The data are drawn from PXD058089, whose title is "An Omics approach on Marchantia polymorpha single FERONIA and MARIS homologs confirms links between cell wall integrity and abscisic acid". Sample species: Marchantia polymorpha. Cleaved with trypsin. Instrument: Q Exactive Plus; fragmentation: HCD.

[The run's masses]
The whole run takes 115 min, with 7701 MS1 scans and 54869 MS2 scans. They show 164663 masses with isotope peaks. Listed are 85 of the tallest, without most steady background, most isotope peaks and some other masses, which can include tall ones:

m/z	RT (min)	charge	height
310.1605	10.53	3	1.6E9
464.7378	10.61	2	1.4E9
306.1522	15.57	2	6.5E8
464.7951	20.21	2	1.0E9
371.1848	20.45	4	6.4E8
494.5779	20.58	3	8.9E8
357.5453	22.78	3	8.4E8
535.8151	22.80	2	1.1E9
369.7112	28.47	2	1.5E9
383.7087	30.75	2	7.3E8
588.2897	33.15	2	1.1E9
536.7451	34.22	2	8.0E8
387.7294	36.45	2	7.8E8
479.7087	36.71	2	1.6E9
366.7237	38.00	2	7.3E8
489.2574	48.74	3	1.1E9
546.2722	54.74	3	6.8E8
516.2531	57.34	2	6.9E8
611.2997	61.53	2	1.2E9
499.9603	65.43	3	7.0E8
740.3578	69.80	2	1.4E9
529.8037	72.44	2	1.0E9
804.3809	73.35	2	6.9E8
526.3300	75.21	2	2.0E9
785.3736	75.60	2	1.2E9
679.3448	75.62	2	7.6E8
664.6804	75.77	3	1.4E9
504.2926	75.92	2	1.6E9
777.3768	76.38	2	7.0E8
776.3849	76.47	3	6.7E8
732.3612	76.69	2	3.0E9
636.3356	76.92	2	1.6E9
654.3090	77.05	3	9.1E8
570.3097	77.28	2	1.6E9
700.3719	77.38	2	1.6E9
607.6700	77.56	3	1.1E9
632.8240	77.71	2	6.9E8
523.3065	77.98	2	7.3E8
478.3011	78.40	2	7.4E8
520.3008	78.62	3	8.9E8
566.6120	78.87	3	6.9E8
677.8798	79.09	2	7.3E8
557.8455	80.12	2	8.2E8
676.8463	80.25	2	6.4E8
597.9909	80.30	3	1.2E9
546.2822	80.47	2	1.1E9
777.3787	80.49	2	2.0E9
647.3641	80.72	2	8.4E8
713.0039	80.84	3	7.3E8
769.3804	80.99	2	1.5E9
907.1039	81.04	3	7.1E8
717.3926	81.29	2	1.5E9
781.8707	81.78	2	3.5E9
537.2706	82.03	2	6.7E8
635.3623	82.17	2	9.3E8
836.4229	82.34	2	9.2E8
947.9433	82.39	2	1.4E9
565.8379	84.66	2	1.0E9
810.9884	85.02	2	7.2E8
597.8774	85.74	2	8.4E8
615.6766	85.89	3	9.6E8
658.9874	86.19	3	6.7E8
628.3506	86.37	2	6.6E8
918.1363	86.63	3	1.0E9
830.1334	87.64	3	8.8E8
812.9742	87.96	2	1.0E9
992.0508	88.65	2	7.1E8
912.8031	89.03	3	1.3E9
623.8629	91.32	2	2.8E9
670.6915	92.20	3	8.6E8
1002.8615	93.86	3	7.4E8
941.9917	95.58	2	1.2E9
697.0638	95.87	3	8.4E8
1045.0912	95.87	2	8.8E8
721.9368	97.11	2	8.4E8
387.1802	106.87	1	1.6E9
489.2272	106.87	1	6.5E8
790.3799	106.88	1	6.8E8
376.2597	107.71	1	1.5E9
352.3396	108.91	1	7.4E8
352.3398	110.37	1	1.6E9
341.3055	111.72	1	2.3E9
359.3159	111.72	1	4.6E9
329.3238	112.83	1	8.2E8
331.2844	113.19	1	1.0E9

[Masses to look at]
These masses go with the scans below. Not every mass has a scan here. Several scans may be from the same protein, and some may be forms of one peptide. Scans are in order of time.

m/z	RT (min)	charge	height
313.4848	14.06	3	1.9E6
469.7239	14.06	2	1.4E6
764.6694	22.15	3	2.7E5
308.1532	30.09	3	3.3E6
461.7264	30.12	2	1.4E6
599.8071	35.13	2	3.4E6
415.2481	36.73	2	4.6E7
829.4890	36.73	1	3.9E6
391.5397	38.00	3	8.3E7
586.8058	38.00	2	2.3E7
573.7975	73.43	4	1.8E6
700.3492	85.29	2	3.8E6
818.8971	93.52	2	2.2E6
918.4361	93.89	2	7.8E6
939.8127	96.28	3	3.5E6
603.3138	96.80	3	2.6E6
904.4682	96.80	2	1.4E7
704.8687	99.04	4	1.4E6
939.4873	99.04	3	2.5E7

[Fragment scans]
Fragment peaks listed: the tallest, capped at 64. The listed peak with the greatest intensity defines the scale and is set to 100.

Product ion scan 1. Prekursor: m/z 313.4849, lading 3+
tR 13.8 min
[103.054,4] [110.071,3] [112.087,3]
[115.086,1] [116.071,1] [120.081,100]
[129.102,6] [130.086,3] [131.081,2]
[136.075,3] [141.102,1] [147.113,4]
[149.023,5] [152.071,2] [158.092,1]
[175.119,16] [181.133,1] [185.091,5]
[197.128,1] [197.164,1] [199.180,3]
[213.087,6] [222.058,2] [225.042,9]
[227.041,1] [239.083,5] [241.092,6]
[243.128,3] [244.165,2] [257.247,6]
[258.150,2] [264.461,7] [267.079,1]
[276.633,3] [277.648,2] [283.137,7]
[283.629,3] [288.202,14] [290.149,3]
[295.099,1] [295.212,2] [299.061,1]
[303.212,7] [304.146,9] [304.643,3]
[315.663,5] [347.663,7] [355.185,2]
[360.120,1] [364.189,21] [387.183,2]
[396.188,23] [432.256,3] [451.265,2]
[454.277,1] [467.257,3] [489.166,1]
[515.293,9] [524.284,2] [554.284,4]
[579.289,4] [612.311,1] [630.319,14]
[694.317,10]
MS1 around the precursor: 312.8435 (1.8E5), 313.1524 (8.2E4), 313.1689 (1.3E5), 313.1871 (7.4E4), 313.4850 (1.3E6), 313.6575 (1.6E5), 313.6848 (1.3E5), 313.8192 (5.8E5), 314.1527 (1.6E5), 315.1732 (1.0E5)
Proposed sequence: FPDM[+15.9949]EKR (0.99)
Matched peaks: 120.081 imm(F) | 396.188 y6 2+ | 364.189 y6-CH4SO 2+ | 175.119 y1 | 630.319 y5-CH4SO | 694.317 y5 | 515.293 y4-CH4SO | 303.212 y2 | 347.663 y5 2+ | 264.461 y6 3+ | 213.087 internal-PD | 315.663 y5-CH4SO 2+ | 185.091 internal-PD-CO | 579.289 y4 | 290.149 y4 2+ | 112.087 imm(R-NH3) | 432.256 y3 | 387.183 y6-H2O 2+ | 258.150 y4-CH4SO 2+ | 158.092 y1-NH3 | 360.120 internal-PDM[+15.9949] | 489.166 internal-PDM[+15.9949]E

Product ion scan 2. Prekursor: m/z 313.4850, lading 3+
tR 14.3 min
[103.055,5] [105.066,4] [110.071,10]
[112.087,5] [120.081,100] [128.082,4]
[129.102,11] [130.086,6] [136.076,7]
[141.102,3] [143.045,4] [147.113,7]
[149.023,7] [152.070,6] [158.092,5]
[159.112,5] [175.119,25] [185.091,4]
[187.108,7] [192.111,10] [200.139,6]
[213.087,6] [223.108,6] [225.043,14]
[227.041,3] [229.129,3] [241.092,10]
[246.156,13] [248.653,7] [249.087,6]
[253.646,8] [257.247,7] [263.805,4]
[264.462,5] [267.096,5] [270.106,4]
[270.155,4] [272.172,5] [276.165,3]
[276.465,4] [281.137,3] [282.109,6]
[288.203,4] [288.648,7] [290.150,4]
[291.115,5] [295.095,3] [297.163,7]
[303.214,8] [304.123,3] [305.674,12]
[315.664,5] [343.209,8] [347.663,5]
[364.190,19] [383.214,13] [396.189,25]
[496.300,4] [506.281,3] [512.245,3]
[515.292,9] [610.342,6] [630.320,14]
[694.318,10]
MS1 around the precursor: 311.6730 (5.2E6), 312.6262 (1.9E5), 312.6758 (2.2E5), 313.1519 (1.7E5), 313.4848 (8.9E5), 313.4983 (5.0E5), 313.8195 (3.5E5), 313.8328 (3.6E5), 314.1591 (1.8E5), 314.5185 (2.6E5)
Same precursor as scan 1. Recurring here: that scan's y1, y2, y4 2+, y5, y5 2+, y6 2+ and y6 3+.
Proposed sequence: FPDM[+15.9949]EKR (0.99)
Matched peaks: 120.081 imm(F) | 175.119 y1 | 396.189 y6 2+ | 364.190 y6-CH4SO 2+ | 630.320 y5-CH4SO | 694.318 y5 | 515.292 y4-CH4SO | 303.214 y2 | 315.664 y5-CH4SO 2+ | 112.087 imm(R-NH3) | 347.663 y5 2+ | 264.462 y6 3+ | 158.092 y1-NH3 | 290.150 y4 2+

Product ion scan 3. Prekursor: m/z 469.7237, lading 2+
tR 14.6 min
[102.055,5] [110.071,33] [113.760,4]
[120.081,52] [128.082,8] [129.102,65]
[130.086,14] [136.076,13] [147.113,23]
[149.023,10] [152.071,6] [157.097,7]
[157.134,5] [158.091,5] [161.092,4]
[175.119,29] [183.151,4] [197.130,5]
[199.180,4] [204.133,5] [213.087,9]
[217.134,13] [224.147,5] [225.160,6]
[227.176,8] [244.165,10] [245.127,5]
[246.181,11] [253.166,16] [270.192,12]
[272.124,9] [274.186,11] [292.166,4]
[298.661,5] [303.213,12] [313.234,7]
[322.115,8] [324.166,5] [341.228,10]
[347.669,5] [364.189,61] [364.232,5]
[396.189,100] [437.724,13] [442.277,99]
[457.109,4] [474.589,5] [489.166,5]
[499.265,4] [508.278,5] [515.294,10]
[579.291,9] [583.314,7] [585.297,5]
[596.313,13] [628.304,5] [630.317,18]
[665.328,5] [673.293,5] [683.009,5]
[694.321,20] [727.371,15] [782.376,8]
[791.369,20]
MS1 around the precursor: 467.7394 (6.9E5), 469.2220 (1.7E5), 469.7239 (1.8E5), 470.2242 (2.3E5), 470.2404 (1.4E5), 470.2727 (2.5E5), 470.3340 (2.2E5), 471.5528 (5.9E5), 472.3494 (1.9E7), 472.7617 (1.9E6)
Same neutral mass as scan 1, in a different charge state. Recurring here: scan 1's y1, y2, y4, y5 and y6 2+.
Proposed sequence: FPDM[+15.9949]EKR (0.98)
Matched peaks: 396.189 y6 2+ | 364.189 y6-CH4SO 2+ | 120.081 imm(F) | 175.119 y1 | 791.369 y6 | 694.321 y5 | 630.317 y5-CH4SO | 727.371 y6-CH4SO | 437.724 precursor-CH4SO 2+ | 217.134 a2 | 303.213 y2 | 515.294 y4-CH4SO | 579.291 y4 | 158.091 y1-NH3 | 102.055 imm(E) | 245.127 b2 | 489.166 internal-PDM[+15.9949]E

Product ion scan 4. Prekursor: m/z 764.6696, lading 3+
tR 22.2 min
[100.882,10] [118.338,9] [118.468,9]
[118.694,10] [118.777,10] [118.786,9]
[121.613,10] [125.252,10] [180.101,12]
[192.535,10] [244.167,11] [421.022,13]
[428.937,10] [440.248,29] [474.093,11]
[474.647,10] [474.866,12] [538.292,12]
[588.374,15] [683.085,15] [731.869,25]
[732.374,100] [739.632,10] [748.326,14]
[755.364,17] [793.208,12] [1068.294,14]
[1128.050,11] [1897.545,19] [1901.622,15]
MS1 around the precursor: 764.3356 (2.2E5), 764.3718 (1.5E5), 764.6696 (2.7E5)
Proposed sequence: no peptide assigned

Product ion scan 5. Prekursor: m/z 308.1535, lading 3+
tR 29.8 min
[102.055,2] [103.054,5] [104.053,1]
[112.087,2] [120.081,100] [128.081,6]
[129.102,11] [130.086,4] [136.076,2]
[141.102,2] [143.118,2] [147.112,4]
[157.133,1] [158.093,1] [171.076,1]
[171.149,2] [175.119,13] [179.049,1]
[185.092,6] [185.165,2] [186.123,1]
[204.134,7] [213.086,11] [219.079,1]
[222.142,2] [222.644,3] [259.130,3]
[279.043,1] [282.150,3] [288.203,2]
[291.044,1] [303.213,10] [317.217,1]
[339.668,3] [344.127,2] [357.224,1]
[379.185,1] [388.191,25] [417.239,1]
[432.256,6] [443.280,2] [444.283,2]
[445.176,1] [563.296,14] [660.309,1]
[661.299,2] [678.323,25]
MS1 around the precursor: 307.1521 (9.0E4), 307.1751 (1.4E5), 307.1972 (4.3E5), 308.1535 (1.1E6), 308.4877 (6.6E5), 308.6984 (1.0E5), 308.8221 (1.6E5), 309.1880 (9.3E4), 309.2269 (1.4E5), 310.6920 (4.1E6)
Compared with scan 3, this peptide measures about 15.99 Da lighter. Recurring here: scan 3's y1 and y2. Moved by the same mass, divided by the ion's charge: that scan's y4 to 563.296, y5 to 678.323, y6 2+ to 388.191.
Proposed sequence: FPDMEKR (0.99)
Matched peaks: 120.081 imm(F) | 388.191 y6 2+ | 678.323 y5 | 563.296 y4 | 175.119 y1 | 213.086 internal-PD | 303.213 y2 | 185.092 internal-PD-CO | 432.256 y3 | 339.668 y5 2+ | 282.150 y4 2+ | 259.130 y6 3+ | 102.055 imm(E) | 661.299 y5-NH3 | 112.087 imm(R-NH3) | 344.127 internal-PDM | 104.053 imm(M) | 379.185 y6-H2O 2+ | 660.309 y5-H2O | 158.093 y1-NH3

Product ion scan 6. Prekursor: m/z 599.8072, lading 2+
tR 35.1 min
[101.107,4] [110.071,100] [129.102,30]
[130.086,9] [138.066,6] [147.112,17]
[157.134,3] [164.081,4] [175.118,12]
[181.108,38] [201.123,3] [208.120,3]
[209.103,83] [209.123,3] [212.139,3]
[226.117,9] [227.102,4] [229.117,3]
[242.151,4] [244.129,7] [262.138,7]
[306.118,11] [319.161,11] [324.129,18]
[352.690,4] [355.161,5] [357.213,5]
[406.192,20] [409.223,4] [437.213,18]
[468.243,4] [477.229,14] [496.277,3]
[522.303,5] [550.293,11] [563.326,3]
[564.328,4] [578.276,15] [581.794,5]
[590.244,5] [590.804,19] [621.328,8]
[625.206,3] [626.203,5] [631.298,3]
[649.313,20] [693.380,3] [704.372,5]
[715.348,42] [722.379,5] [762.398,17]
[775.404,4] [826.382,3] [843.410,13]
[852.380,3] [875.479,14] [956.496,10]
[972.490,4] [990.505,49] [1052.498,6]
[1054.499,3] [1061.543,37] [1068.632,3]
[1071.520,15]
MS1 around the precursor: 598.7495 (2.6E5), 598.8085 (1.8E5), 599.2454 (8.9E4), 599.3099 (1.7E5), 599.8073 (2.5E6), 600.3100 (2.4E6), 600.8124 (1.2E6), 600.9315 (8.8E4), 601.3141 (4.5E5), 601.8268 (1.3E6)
Proposed sequence: HADLLATASGDK (0.99)
Matched peaks: 110.071 imm(H) | 209.103 b2 | 990.505 y10 | 181.108 a2 | 1061.543 y11 | 129.102 y1-H2O | 649.313 y7 | 406.192 y4 | 590.804 precursor-H2O 2+ | 437.213 b4 | 324.129 b3 | 762.398 y8 | 147.112 y1 | 578.276 y6 | 875.479 y9 | 477.229 y5 | 550.293 b5 | 319.161 y3 | 306.118 b3-H2O | 130.086 y1-NH3 | 621.328 b6 | 244.129 y2-H2O | 262.138 y2 | 1052.498 b11 | 522.303 a5 | 704.372 b7-H2O | 357.213 internal-LATA | 722.379 b7 | 775.404 b8-H2O | 352.690 b7-H2O 2+ | 972.490 y10-H2O | 101.107 imm(K) | 631.298 y7-H2O | 201.123 internal-DL-CO | 229.117 internal-DL

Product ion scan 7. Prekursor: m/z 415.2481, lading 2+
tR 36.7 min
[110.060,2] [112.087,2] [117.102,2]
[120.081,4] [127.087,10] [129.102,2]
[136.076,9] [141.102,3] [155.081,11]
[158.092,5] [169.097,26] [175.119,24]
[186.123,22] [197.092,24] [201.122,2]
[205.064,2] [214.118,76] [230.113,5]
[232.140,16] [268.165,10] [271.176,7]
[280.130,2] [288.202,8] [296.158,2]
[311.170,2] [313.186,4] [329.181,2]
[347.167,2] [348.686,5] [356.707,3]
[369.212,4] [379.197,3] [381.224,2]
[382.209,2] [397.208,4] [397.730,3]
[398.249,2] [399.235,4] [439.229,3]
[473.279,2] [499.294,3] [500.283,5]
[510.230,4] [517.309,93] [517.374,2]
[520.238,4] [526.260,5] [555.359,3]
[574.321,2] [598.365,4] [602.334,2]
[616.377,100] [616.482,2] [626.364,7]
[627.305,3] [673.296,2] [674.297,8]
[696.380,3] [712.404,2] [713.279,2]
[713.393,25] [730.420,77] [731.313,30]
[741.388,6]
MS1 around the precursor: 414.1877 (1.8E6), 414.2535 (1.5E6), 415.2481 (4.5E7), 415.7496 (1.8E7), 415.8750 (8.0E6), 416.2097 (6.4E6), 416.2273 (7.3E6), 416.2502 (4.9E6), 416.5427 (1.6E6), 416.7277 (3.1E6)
Proposed sequence: VNVTQLR (0.99)
Matched peaks: 616.377 y5 | 517.309 y4 | 730.420 y6 | 214.118 b2 | 713.393 y6-NH3 | 175.119 y1 | 197.092 b2-NH3 | 186.123 a2 | 288.202 y2 | 271.176 y2-NH3 | 158.092 y1-NH3 | 500.283 y4-NH3 | 230.113 internal-TQ | 399.235 y3-NH3 | 598.365 y5-H2O | 313.186 b3 | 397.208 b4-NH3 | 356.707 y6-H2O 2+ | 499.294 y4-H2O | 311.170 internal-VTQ-H2O | 112.087 imm(R-NH3) | 712.404 y6-H2O | 296.158 b3-NH3 | 398.249 y3-H2O | 201.122 internal-VT | 329.181 internal-VTQ
Looks chimeric with: KEDFVTSTYR/3 at m/z 415.88, with 439.229 y3 | 520.238 b4 | 526.260 y4 | 627.305 y5

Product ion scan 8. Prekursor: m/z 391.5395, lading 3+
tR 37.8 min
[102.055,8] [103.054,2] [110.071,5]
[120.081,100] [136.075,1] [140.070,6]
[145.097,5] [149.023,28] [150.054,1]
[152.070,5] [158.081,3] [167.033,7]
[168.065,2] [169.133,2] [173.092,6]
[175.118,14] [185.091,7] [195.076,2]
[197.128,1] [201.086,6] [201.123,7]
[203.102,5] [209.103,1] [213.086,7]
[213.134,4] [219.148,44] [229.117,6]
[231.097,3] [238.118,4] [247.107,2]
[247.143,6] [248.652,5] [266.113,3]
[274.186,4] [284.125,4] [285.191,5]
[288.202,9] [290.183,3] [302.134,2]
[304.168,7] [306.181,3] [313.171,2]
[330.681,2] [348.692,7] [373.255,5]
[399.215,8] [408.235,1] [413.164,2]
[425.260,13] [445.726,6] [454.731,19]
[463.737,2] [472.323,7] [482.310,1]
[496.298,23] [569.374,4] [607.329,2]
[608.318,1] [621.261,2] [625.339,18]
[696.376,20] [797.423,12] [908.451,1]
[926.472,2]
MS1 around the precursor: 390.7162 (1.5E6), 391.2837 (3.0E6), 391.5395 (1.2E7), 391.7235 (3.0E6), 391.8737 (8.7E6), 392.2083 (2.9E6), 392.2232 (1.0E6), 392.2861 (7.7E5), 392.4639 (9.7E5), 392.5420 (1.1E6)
Proposed sequence: FVETAEAHIR (0.99)
Matched peaks: 120.081 imm(F) | 219.148 a2 | 496.298 y4 | 696.376 y6 | 454.731 y8-H2O 2+ | 625.339 y5 | 175.118 y1 | 425.260 y3 | 797.423 y7 | 288.202 y2 | 399.215 y7 2+ | 102.055 imm(E) | 201.123 internal-VE-CO | 348.692 y6 2+ | 213.086 internal-ET-H2O | 304.168 y5-H2O 2+ | 247.143 b2 | 201.086 internal-AE | 229.117 internal-VE | 173.092 internal-TA | 145.097 internal-TA-CO | 203.102 internal-ET-CO | 110.071 imm(H) | 248.652 y4 2+ | 213.134 y3 2+ | 284.125 internal-ETA-H2O | 231.097 internal-ET | 313.171 y5 2+ | 463.737 y8 2+ | 607.329 y5-H2O | 926.472 y8 | 302.134 internal-ETA | 209.103 internal-AH | 408.235 y3-NH3 | 908.451 y8-H2O | 608.318 y5-NH3

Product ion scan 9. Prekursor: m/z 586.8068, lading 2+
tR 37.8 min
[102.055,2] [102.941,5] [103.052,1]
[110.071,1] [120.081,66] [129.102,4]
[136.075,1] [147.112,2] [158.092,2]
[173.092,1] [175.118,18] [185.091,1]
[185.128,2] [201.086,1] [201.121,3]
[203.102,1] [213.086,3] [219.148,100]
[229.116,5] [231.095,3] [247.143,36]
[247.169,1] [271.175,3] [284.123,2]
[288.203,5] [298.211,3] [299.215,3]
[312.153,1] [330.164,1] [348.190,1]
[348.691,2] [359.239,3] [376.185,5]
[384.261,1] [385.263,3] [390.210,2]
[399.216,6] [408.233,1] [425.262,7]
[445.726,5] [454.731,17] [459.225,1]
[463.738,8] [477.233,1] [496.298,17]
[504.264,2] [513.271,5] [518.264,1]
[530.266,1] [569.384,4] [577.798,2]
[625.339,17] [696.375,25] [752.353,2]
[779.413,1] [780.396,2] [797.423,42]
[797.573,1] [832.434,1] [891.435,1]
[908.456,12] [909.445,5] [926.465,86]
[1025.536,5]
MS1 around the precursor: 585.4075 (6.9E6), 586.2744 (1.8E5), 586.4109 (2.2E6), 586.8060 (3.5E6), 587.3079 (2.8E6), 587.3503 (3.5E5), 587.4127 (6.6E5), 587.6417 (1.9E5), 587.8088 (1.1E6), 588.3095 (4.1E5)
Same neutral mass as scan 8, at another charge and at about the same time. Shared peaks include that scan's y4, y5, y6, y6 2+, y7, y7 2+, y8 and y8 2+.
Proposed sequence: FVETAEAHIR (0.99)
Matched peaks: 219.148 a2 | 926.465 y8 | 120.081 imm(F) | 797.423 y7 | 247.143 b2 | 696.375 y6 | 175.118 y1 | 625.339 y5 | 454.731 y8-H2O 2+ | 496.298 y4 | 908.456 y8-H2O | 463.738 y8 2+ | 425.262 y3 | 399.216 y7 2+ | 376.185 b3 | 288.203 y2 | 229.116 internal-VE | 909.445 y8-NH3 | 513.271 y9 2+ | 1025.536 y9 | 271.175 y2-NH3 | 201.121 internal-VE-CO | 213.086 internal-ET-H2O | 231.095 internal-ET | 577.798 precursor-H2O 2+ | 348.691 y6 2+ | 504.264 y9-H2O 2+ | 102.055 imm(E) | 158.092 y1-NH3 | 390.210 y7-H2O 2+ | 780.396 y7-NH3 | 459.225 b4-H2O | 110.071 imm(H) | 201.086 internal-AE | 330.164 internal-VET | 408.233 y3-NH3 | 477.233 b4 | 173.092 internal-TA | 779.413 y7-H2O | 348.190 a3 | 203.102 internal-ET-CO | 312.153 internal-VET-H2O

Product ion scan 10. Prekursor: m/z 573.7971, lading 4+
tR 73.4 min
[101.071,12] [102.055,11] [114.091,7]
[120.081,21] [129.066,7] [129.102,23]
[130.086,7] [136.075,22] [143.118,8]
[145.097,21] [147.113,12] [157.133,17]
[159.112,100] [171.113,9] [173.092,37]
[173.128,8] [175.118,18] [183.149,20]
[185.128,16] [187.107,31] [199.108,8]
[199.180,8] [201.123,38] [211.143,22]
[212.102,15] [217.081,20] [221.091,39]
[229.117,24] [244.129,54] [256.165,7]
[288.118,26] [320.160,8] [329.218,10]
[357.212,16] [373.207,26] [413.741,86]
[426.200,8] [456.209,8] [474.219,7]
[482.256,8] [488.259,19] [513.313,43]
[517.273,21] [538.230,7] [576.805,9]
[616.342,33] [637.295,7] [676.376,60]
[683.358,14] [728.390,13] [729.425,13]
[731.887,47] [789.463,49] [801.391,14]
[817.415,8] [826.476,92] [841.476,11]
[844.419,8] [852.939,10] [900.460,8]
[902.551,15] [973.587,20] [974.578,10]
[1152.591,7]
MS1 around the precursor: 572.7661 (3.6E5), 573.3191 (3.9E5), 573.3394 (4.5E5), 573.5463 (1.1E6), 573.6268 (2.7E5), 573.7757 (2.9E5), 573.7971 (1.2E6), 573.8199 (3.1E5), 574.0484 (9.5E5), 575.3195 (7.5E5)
Proposed sequence: SVTDALAGNPNVDFNFKKPEK via the M+1 peak (0.90)
Matched peaks: 159.112 a2 | 731.887 y12 2+ | 187.107 b2 | 288.118 internal-TDA | 373.207 y3 | 129.102 y1-H2O | 120.081 imm(F) | 488.259 y12 3+ | 683.358 y11 2+ | 147.113 y1 | 102.055 imm(E) | 852.939 y15 2+ | 576.805 y9 2+ | 456.209 b5-H2O | 426.200 internal-PNVD | 817.415 y14 2+ | 844.419 y15-NH3 2+ | 1152.591 y9 | 256.165 internal-ALA | 130.086 y1-NH3 | 474.219 b5

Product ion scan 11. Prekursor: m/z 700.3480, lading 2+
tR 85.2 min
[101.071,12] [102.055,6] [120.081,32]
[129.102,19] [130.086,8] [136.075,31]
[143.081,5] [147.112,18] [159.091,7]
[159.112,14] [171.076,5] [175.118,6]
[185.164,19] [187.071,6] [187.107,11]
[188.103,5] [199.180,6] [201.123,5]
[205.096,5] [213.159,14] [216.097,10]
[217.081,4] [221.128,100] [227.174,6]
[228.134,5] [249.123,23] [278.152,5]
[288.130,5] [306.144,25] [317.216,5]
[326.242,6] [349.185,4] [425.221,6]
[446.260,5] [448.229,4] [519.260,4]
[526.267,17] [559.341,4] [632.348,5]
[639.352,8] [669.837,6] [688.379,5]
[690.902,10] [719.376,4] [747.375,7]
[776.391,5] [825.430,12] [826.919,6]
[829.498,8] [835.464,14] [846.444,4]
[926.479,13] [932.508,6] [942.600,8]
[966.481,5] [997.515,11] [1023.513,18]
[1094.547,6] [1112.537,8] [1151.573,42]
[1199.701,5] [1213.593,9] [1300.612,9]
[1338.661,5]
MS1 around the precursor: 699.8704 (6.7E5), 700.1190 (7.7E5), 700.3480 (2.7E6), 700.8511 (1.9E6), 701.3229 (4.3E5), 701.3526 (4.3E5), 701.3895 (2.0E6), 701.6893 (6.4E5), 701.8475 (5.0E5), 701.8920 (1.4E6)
Proposed sequence: VSTDATWITFMK (0.99)
Matched peaks: 120.081 imm(F) | 129.102 y1-H2O | 147.112 y1 | 526.267 y4 | 159.112 a2 | 926.479 y7 | 825.430 y6 | 187.107 b2 | 997.515 y8 | 1300.612 y11 | 1213.593 y10 | 1112.537 y9 | 639.352 y5 | 130.086 y1-NH3 | 159.091 imm(W) | 425.221 y3 | 278.152 y2

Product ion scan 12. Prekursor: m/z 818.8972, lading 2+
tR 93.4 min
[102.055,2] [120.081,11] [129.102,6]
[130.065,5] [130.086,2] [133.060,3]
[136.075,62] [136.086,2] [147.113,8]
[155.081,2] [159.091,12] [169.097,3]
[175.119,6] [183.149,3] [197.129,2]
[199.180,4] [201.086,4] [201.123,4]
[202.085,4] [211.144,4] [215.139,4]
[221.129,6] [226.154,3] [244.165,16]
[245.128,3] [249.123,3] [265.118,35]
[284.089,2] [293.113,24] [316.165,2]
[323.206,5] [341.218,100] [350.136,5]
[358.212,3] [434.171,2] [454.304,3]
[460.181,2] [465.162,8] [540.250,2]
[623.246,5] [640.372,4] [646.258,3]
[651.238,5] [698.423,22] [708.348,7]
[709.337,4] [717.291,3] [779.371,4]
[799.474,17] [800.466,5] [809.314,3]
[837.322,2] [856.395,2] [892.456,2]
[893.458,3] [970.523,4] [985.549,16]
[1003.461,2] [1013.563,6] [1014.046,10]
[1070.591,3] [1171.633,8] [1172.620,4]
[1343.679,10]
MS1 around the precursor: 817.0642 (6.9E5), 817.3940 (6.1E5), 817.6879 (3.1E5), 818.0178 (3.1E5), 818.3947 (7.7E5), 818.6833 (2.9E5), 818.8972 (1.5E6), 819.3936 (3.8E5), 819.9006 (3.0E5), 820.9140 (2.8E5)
Proposed sequence: YEGDWWTPFLPPK via the M+1 peak (0.99)
Matched peaks: 341.218 y3 | 136.075 imm(Y) | 265.118 a2 | 293.113 b2 | 698.423 y6 | 799.474 y7 | 244.165 y2 | 985.549 y8 | 159.091 imm(W) | 120.081 imm(F) | 1343.679 y11 | 465.162 b4 | 147.113 y1 | 1171.633 y9 | 129.102 y1-H2O | 350.136 b3 | 623.246 a5 | 651.238 b5 | 323.206 y3-H2O | 211.144 internal-LP | 226.154 y2-H2O | 358.212 internal-PFL | 454.304 y4 | 183.149 internal-LP-CO | 245.128 internal-PF | 102.055 imm(E) | 837.322 b6 | 130.086 y1-NH3

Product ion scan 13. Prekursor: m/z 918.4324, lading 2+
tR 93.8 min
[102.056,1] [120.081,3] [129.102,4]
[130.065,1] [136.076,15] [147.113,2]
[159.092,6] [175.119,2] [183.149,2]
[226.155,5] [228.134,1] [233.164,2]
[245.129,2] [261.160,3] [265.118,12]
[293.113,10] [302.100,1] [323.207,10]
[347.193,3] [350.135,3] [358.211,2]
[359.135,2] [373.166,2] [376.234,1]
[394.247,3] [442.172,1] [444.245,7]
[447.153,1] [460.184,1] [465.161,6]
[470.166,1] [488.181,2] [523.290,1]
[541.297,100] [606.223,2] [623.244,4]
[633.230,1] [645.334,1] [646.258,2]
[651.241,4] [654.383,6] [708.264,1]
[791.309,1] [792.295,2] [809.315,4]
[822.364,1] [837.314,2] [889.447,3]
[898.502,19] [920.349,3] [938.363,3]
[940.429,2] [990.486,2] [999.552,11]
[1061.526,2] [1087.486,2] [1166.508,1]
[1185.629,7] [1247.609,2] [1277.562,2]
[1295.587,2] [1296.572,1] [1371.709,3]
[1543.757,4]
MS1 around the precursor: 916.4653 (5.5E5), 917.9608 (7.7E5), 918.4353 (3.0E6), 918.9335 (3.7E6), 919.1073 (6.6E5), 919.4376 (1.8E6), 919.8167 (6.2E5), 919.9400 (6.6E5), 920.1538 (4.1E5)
Proposed sequence: YEGDWWTPFLPPKAE (0.99)
Matched peaks: 541.297 y5 | 898.502 y8 | 136.076 imm(Y) | 265.118 a2 | 999.552 y9 | 323.207 internal-PPK | 293.113 b2 | 444.245 y4 | 1185.629 y10 | 465.161 b4 | 159.092 imm(W) | 654.383 y6 | 226.155 internal-PK | 623.244 a5 | 651.241 b5 | 1543.757 y13 | 120.081 imm(F) | 261.160 internal-FL | 938.363 b7 | 394.247 internal-PPKA | 347.193 y3 | 920.349 b7-H2O | 350.135 b3 | 1371.709 y11 | 358.211 internal-PFL | 373.166 internal-WW | 1277.562 b10-H2O | 233.164 internal-FL-CO | 359.135 internal-GDW | 837.314 b6 | 245.129 internal-PF | 488.181 internal-EGDW | 102.056 imm(E) | 523.290 y5-H2O | 633.230 b5-H2O | 302.100 internal-EGD | 447.153 b4-H2O

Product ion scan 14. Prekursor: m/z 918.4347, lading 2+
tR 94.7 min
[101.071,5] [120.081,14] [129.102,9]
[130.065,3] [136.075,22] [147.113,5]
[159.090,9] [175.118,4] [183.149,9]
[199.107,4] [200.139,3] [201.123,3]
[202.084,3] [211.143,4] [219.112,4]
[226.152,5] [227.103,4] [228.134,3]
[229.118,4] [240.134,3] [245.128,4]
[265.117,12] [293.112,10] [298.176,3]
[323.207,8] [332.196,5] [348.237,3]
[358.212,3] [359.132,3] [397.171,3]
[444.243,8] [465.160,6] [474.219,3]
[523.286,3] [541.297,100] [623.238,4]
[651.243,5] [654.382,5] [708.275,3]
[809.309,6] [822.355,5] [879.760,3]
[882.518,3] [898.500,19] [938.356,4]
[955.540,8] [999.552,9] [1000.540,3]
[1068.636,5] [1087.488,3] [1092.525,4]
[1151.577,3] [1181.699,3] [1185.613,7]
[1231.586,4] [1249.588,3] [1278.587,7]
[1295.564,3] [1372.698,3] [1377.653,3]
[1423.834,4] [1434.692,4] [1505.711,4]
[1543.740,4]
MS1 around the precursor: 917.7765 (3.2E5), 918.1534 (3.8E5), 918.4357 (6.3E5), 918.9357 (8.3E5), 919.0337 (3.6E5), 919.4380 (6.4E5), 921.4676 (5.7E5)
Same precursor as scan 13. Shared peaks include scan 13's b7, y4, y5, y6, y8, y9, y10 and y13.
Proposed sequence: YEGDWWTPFLPPKAE (0.99)
Matched peaks: 541.297 y5 | 136.075 imm(Y) | 898.500 y8 | 120.081 imm(F) | 265.117 a2 | 293.112 b2 | 183.149 internal-LP-CO | 999.552 y9 | 159.090 imm(W) | 323.207 internal-PPK | 444.243 y4 | 1185.613 y10 | 465.160 b4 | 651.243 b5 | 654.382 y6 | 226.152 internal-PK | 245.128 internal-PF | 211.143 internal-LP | 1543.740 y13 | 199.107 internal-TP | 938.356 b7 | 358.212 internal-PFL | 1295.564 b10 | 359.132 internal-GDW | 523.286 y5-H2O | 200.139 internal-KA

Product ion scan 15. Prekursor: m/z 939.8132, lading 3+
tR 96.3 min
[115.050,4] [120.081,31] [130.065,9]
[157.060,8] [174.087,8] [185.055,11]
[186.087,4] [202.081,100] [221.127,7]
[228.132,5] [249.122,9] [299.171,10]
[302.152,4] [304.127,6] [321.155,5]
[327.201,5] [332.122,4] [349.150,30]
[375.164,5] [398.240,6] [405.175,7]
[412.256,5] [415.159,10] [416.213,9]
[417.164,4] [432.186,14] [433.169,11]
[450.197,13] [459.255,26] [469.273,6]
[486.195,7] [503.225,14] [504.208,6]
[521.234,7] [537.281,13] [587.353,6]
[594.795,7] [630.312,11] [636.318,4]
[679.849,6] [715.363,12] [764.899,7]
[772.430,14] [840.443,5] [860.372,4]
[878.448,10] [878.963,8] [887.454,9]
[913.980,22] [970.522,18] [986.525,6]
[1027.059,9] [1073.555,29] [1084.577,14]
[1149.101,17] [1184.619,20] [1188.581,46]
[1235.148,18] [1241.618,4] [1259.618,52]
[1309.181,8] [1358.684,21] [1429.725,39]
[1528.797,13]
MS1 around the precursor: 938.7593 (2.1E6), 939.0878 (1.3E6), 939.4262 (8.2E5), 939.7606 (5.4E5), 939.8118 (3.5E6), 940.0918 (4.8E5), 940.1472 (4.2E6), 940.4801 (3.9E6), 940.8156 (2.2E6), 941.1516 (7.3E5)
Proposed sequence: SNFTAEDLLANLVAVAN[+0.9840]SVDANKPSGAK (0.99)
Matched peaks: 202.081 b2 | 1259.618 y13 | 1188.581 y12 | 1429.725 y15 | 120.081 imm(F) | 349.150 b3 | 1073.555 y11 | 459.255 y5 | 913.980 y19 2+ | 1358.684 y14 | 1184.619 y24 2+ | 970.522 y20 2+ | 1235.148 y25 2+ | 1149.101 y23 2+ | 432.186 b4-H2O | 503.225 b5-H2O | 772.430 y8 | 1084.577 y22 2+ | 450.197 b4 | 1528.797 y16 | 537.281 y11 2+ | 715.363 y15 2+ | 185.055 b2-NH3 | 433.169 b4-NH3 | 630.312 y13 2+ | 299.171 internal-LAN | 1027.059 y21 2+ | 887.454 y9 | 249.122 internal-FT | 174.087 a2 | 594.795 y12 2+ | 521.234 b5 | 221.127 y5-H2O 2+ | 764.899 y16 2+ | 986.525 y10 | 398.240 internal-ANLV | 679.849 y14 2+ | 587.353 y6 | 504.208 b5-NH3 | 327.201 internal-NLV | 321.155 a3 | 228.132 internal-NL | 412.256 internal-LLAN | 1241.618 y13-H2O | 332.122 b3-NH3 | 860.372 b8-H2O | 186.087 internal-AN

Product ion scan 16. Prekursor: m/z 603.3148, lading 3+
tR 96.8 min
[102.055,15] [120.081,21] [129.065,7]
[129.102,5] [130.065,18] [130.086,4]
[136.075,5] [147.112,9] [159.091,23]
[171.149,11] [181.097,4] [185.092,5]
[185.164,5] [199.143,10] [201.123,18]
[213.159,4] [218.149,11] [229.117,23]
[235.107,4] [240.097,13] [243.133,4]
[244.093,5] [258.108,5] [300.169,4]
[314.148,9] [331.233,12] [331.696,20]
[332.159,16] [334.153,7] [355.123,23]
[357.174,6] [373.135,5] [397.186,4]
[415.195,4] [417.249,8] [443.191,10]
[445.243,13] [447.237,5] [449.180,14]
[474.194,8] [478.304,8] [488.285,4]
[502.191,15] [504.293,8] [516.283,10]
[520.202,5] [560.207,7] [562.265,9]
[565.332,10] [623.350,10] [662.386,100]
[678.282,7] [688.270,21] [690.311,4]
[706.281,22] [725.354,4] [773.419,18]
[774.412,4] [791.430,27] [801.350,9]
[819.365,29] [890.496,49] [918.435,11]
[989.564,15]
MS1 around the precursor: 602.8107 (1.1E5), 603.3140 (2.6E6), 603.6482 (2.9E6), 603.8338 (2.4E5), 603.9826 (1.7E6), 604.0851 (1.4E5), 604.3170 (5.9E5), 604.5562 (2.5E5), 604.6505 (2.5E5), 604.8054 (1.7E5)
Proposed sequence: EQDFWLVVEPSFLAK (0.99)
Matched peaks: 662.386 y6 | 890.496 y8 | 819.365 b6 | 791.430 y7 | 229.117 internal-VE | 355.123 b3-H2O | 159.091 imm(W) | 706.281 b5 | 120.081 imm(F) | 688.270 b5-H2O | 331.696 y6 2+ | 773.419 y7-H2O | 201.123 y2-NH3 | 332.159 internal-PSF | 502.191 b4-H2O | 989.564 y9 | 102.055 a1 | 449.180 internal-DFW | 445.243 internal-PSFL | 240.097 b2-H2O | 331.233 y3 | 171.149 internal-VV-CO | 218.149 y2 | 918.435 b7 | 565.332 y5 | 199.143 internal-VV | 516.283 internal-PSFLA | 314.148 internal-PSF-H2O | 562.265 internal-DFWL | 801.350 b6-H2O | 147.112 y1 | 478.304 y4 | 334.153 internal-FW | 678.282 a5 | 244.093 internal-QD | 520.202 b4 | 185.164 internal-LV-CO | 373.135 b3 | 447.237 internal-FWL | 129.102 y1-H2O | 185.092 internal-PS | 258.108 b2 | 213.159 internal-LV | 235.107 internal-SF | 130.086 y1-NH3 | 300.169 internal-WL

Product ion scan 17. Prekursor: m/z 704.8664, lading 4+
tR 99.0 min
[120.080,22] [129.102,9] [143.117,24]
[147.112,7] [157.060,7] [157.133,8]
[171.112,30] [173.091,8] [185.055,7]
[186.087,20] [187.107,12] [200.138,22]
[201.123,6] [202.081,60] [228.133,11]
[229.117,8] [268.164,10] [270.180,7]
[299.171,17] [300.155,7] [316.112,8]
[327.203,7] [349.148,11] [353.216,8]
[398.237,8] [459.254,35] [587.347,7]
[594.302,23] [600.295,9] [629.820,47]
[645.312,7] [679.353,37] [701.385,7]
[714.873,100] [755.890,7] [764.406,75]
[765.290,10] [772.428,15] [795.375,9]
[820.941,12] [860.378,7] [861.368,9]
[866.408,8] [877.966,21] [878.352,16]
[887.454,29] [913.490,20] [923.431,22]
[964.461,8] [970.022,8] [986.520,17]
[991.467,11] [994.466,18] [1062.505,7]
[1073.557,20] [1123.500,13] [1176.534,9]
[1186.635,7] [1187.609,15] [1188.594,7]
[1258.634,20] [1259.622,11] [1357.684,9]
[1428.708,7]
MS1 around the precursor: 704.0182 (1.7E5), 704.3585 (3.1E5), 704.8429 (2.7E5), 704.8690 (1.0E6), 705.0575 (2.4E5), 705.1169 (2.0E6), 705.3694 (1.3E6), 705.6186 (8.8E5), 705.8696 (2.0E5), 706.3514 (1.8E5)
Compared with scan 15, this peptide measures about 0.98 Da lighter. Shared peaks include scan 15's b2, b3, y5, y6, y8, y9, y10 and y11. Moved by the same mass, divided by the ion's charge: that scan's y12 2+ to 594.302, y13 to 1258.634, y13 2+ to 629.820, y14 2+ to 679.353, y15 2+ to 714.873.
Proposed sequence: SNFTAEDLLANLVAVANSVDANKPSGAK (0.99)
Matched peaks: 714.873 y15 2+ | 764.406 y16 2+ | 202.081 b2 | 629.820 y13 2+ | 679.353 y14 2+ | 459.254 y5 | 171.112 internal-VA | 887.454 y9 | 143.117 internal-VA-CO | 594.302 y12 2+ | 120.080 imm(F) | 200.138 y2-H2O | 877.966 y18 2+ | 1258.634 y13 | 186.087 internal-AN | 1073.557 y11 | 913.490 y19 2+ | 986.520 y10 | 299.171 internal-LAN | 772.428 y8 | 820.941 y17 2+ | 991.467 b9 | 349.148 b3 | 228.133 internal-NL | 129.102 y1-H2O | 316.112 internal-AED | 229.117 internal-DL | 970.022 y20 2+ | 173.091 y4-NH3 2+ | 398.237 internal-ANLV | 860.378 b8-H2O | 327.203 internal-NLV | 701.385 y7 | 755.890 y16-NH3 2+ | 1062.505 b10 | 270.180 internal-VAV | 147.112 y1 | 587.347 y6 | 185.055 b2-NH3 | 201.123 y2-NH3
Looks chimeric with: VSVEAGATFGWER/2 at m/z 704.85, with 187.107 b2 | 795.375 y6 | 866.408 y7 | 923.431 y8 | 994.466 y9

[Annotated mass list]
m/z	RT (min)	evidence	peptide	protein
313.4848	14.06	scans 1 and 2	FPDM[+15.9949]EKR	Ycf54-like protein (A0A176VVZ6)
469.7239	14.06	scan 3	FPDM[+15.9949]EKR	Ycf54-like protein (A0A176VVZ6)
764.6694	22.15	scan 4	unknown	-
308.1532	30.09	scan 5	FPDMEKR	Ycf54-like protein (A0A176VVZ6)
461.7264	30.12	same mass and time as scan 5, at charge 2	FPDMEKR	Ycf54-like protein (A0A176VVZ6)
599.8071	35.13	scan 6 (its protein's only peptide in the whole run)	HADLLATASGDK	Uncharacterized protein (A0A176W599) (rests on one peptide)
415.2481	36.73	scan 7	VNVTQLR	Ribosomal protein (A0AAF6AMK8)
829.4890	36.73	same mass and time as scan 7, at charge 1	VNVTQLR	Ribosomal protein (A0AAF6AMK8)
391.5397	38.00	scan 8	FVETAEAHIR	Ribosomal protein (A0AAF6AMK8)
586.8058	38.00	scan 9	FVETAEAHIR	Ribosomal protein (A0AAF6AMK8)
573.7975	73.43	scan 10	SVTDALAGNPNVDFNFKKPEK via the M+1 peak	Ycf54-like protein (A0A176VVZ6)
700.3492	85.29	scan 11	VSTDATWITFMK	Ycf54-like protein (A0A176VVZ6)
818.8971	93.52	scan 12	YEGDWWTPFLPPK via the M+1 peak	Ycf54-like protein (A0A176VVZ6)
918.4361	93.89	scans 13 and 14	YEGDWWTPFLPPKAE	Ycf54-like protein (A0A176VVZ6)
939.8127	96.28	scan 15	SNFTAEDLLANLVAVAN[+0.9840]SVDANKPSGAK	Ribosomal protein (A0AAF6AMK8)
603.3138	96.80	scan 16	EQDFWLVVEPSFLAK	Ycf54-like protein (A0A176VVZ6)
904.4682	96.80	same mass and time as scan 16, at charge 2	EQDFWLVVEPSFLAK	Ycf54-like protein (A0A176VVZ6)
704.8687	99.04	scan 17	SNFTAEDLLANLVAVANSVDANKPSGAK	Ribosomal protein (A0AAF6AMK8)
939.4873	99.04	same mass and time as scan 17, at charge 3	SNFTAEDLLANLVAVANSVDANKPSGAK	Ribosomal protein (A0AAF6AMK8)

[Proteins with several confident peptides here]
- Scans 1, 2, 3, 5, 10, 11, 12, 13, 14 and 16: 6 peptides of Ycf54-like protein (AXG93_2931s1720, A0A176VVZ6). These scans cover residues 270-291, 300-311, 326-346 and 354-368 of its 368 residues.
- Scans 7, 8, 9, 15 and 17: 3 peptides of Ribosomal protein (Mp_1g07500, A0AAF6AMK8). These scans cover residues 126-135, 266-293 and 312-318 of its 325 residues.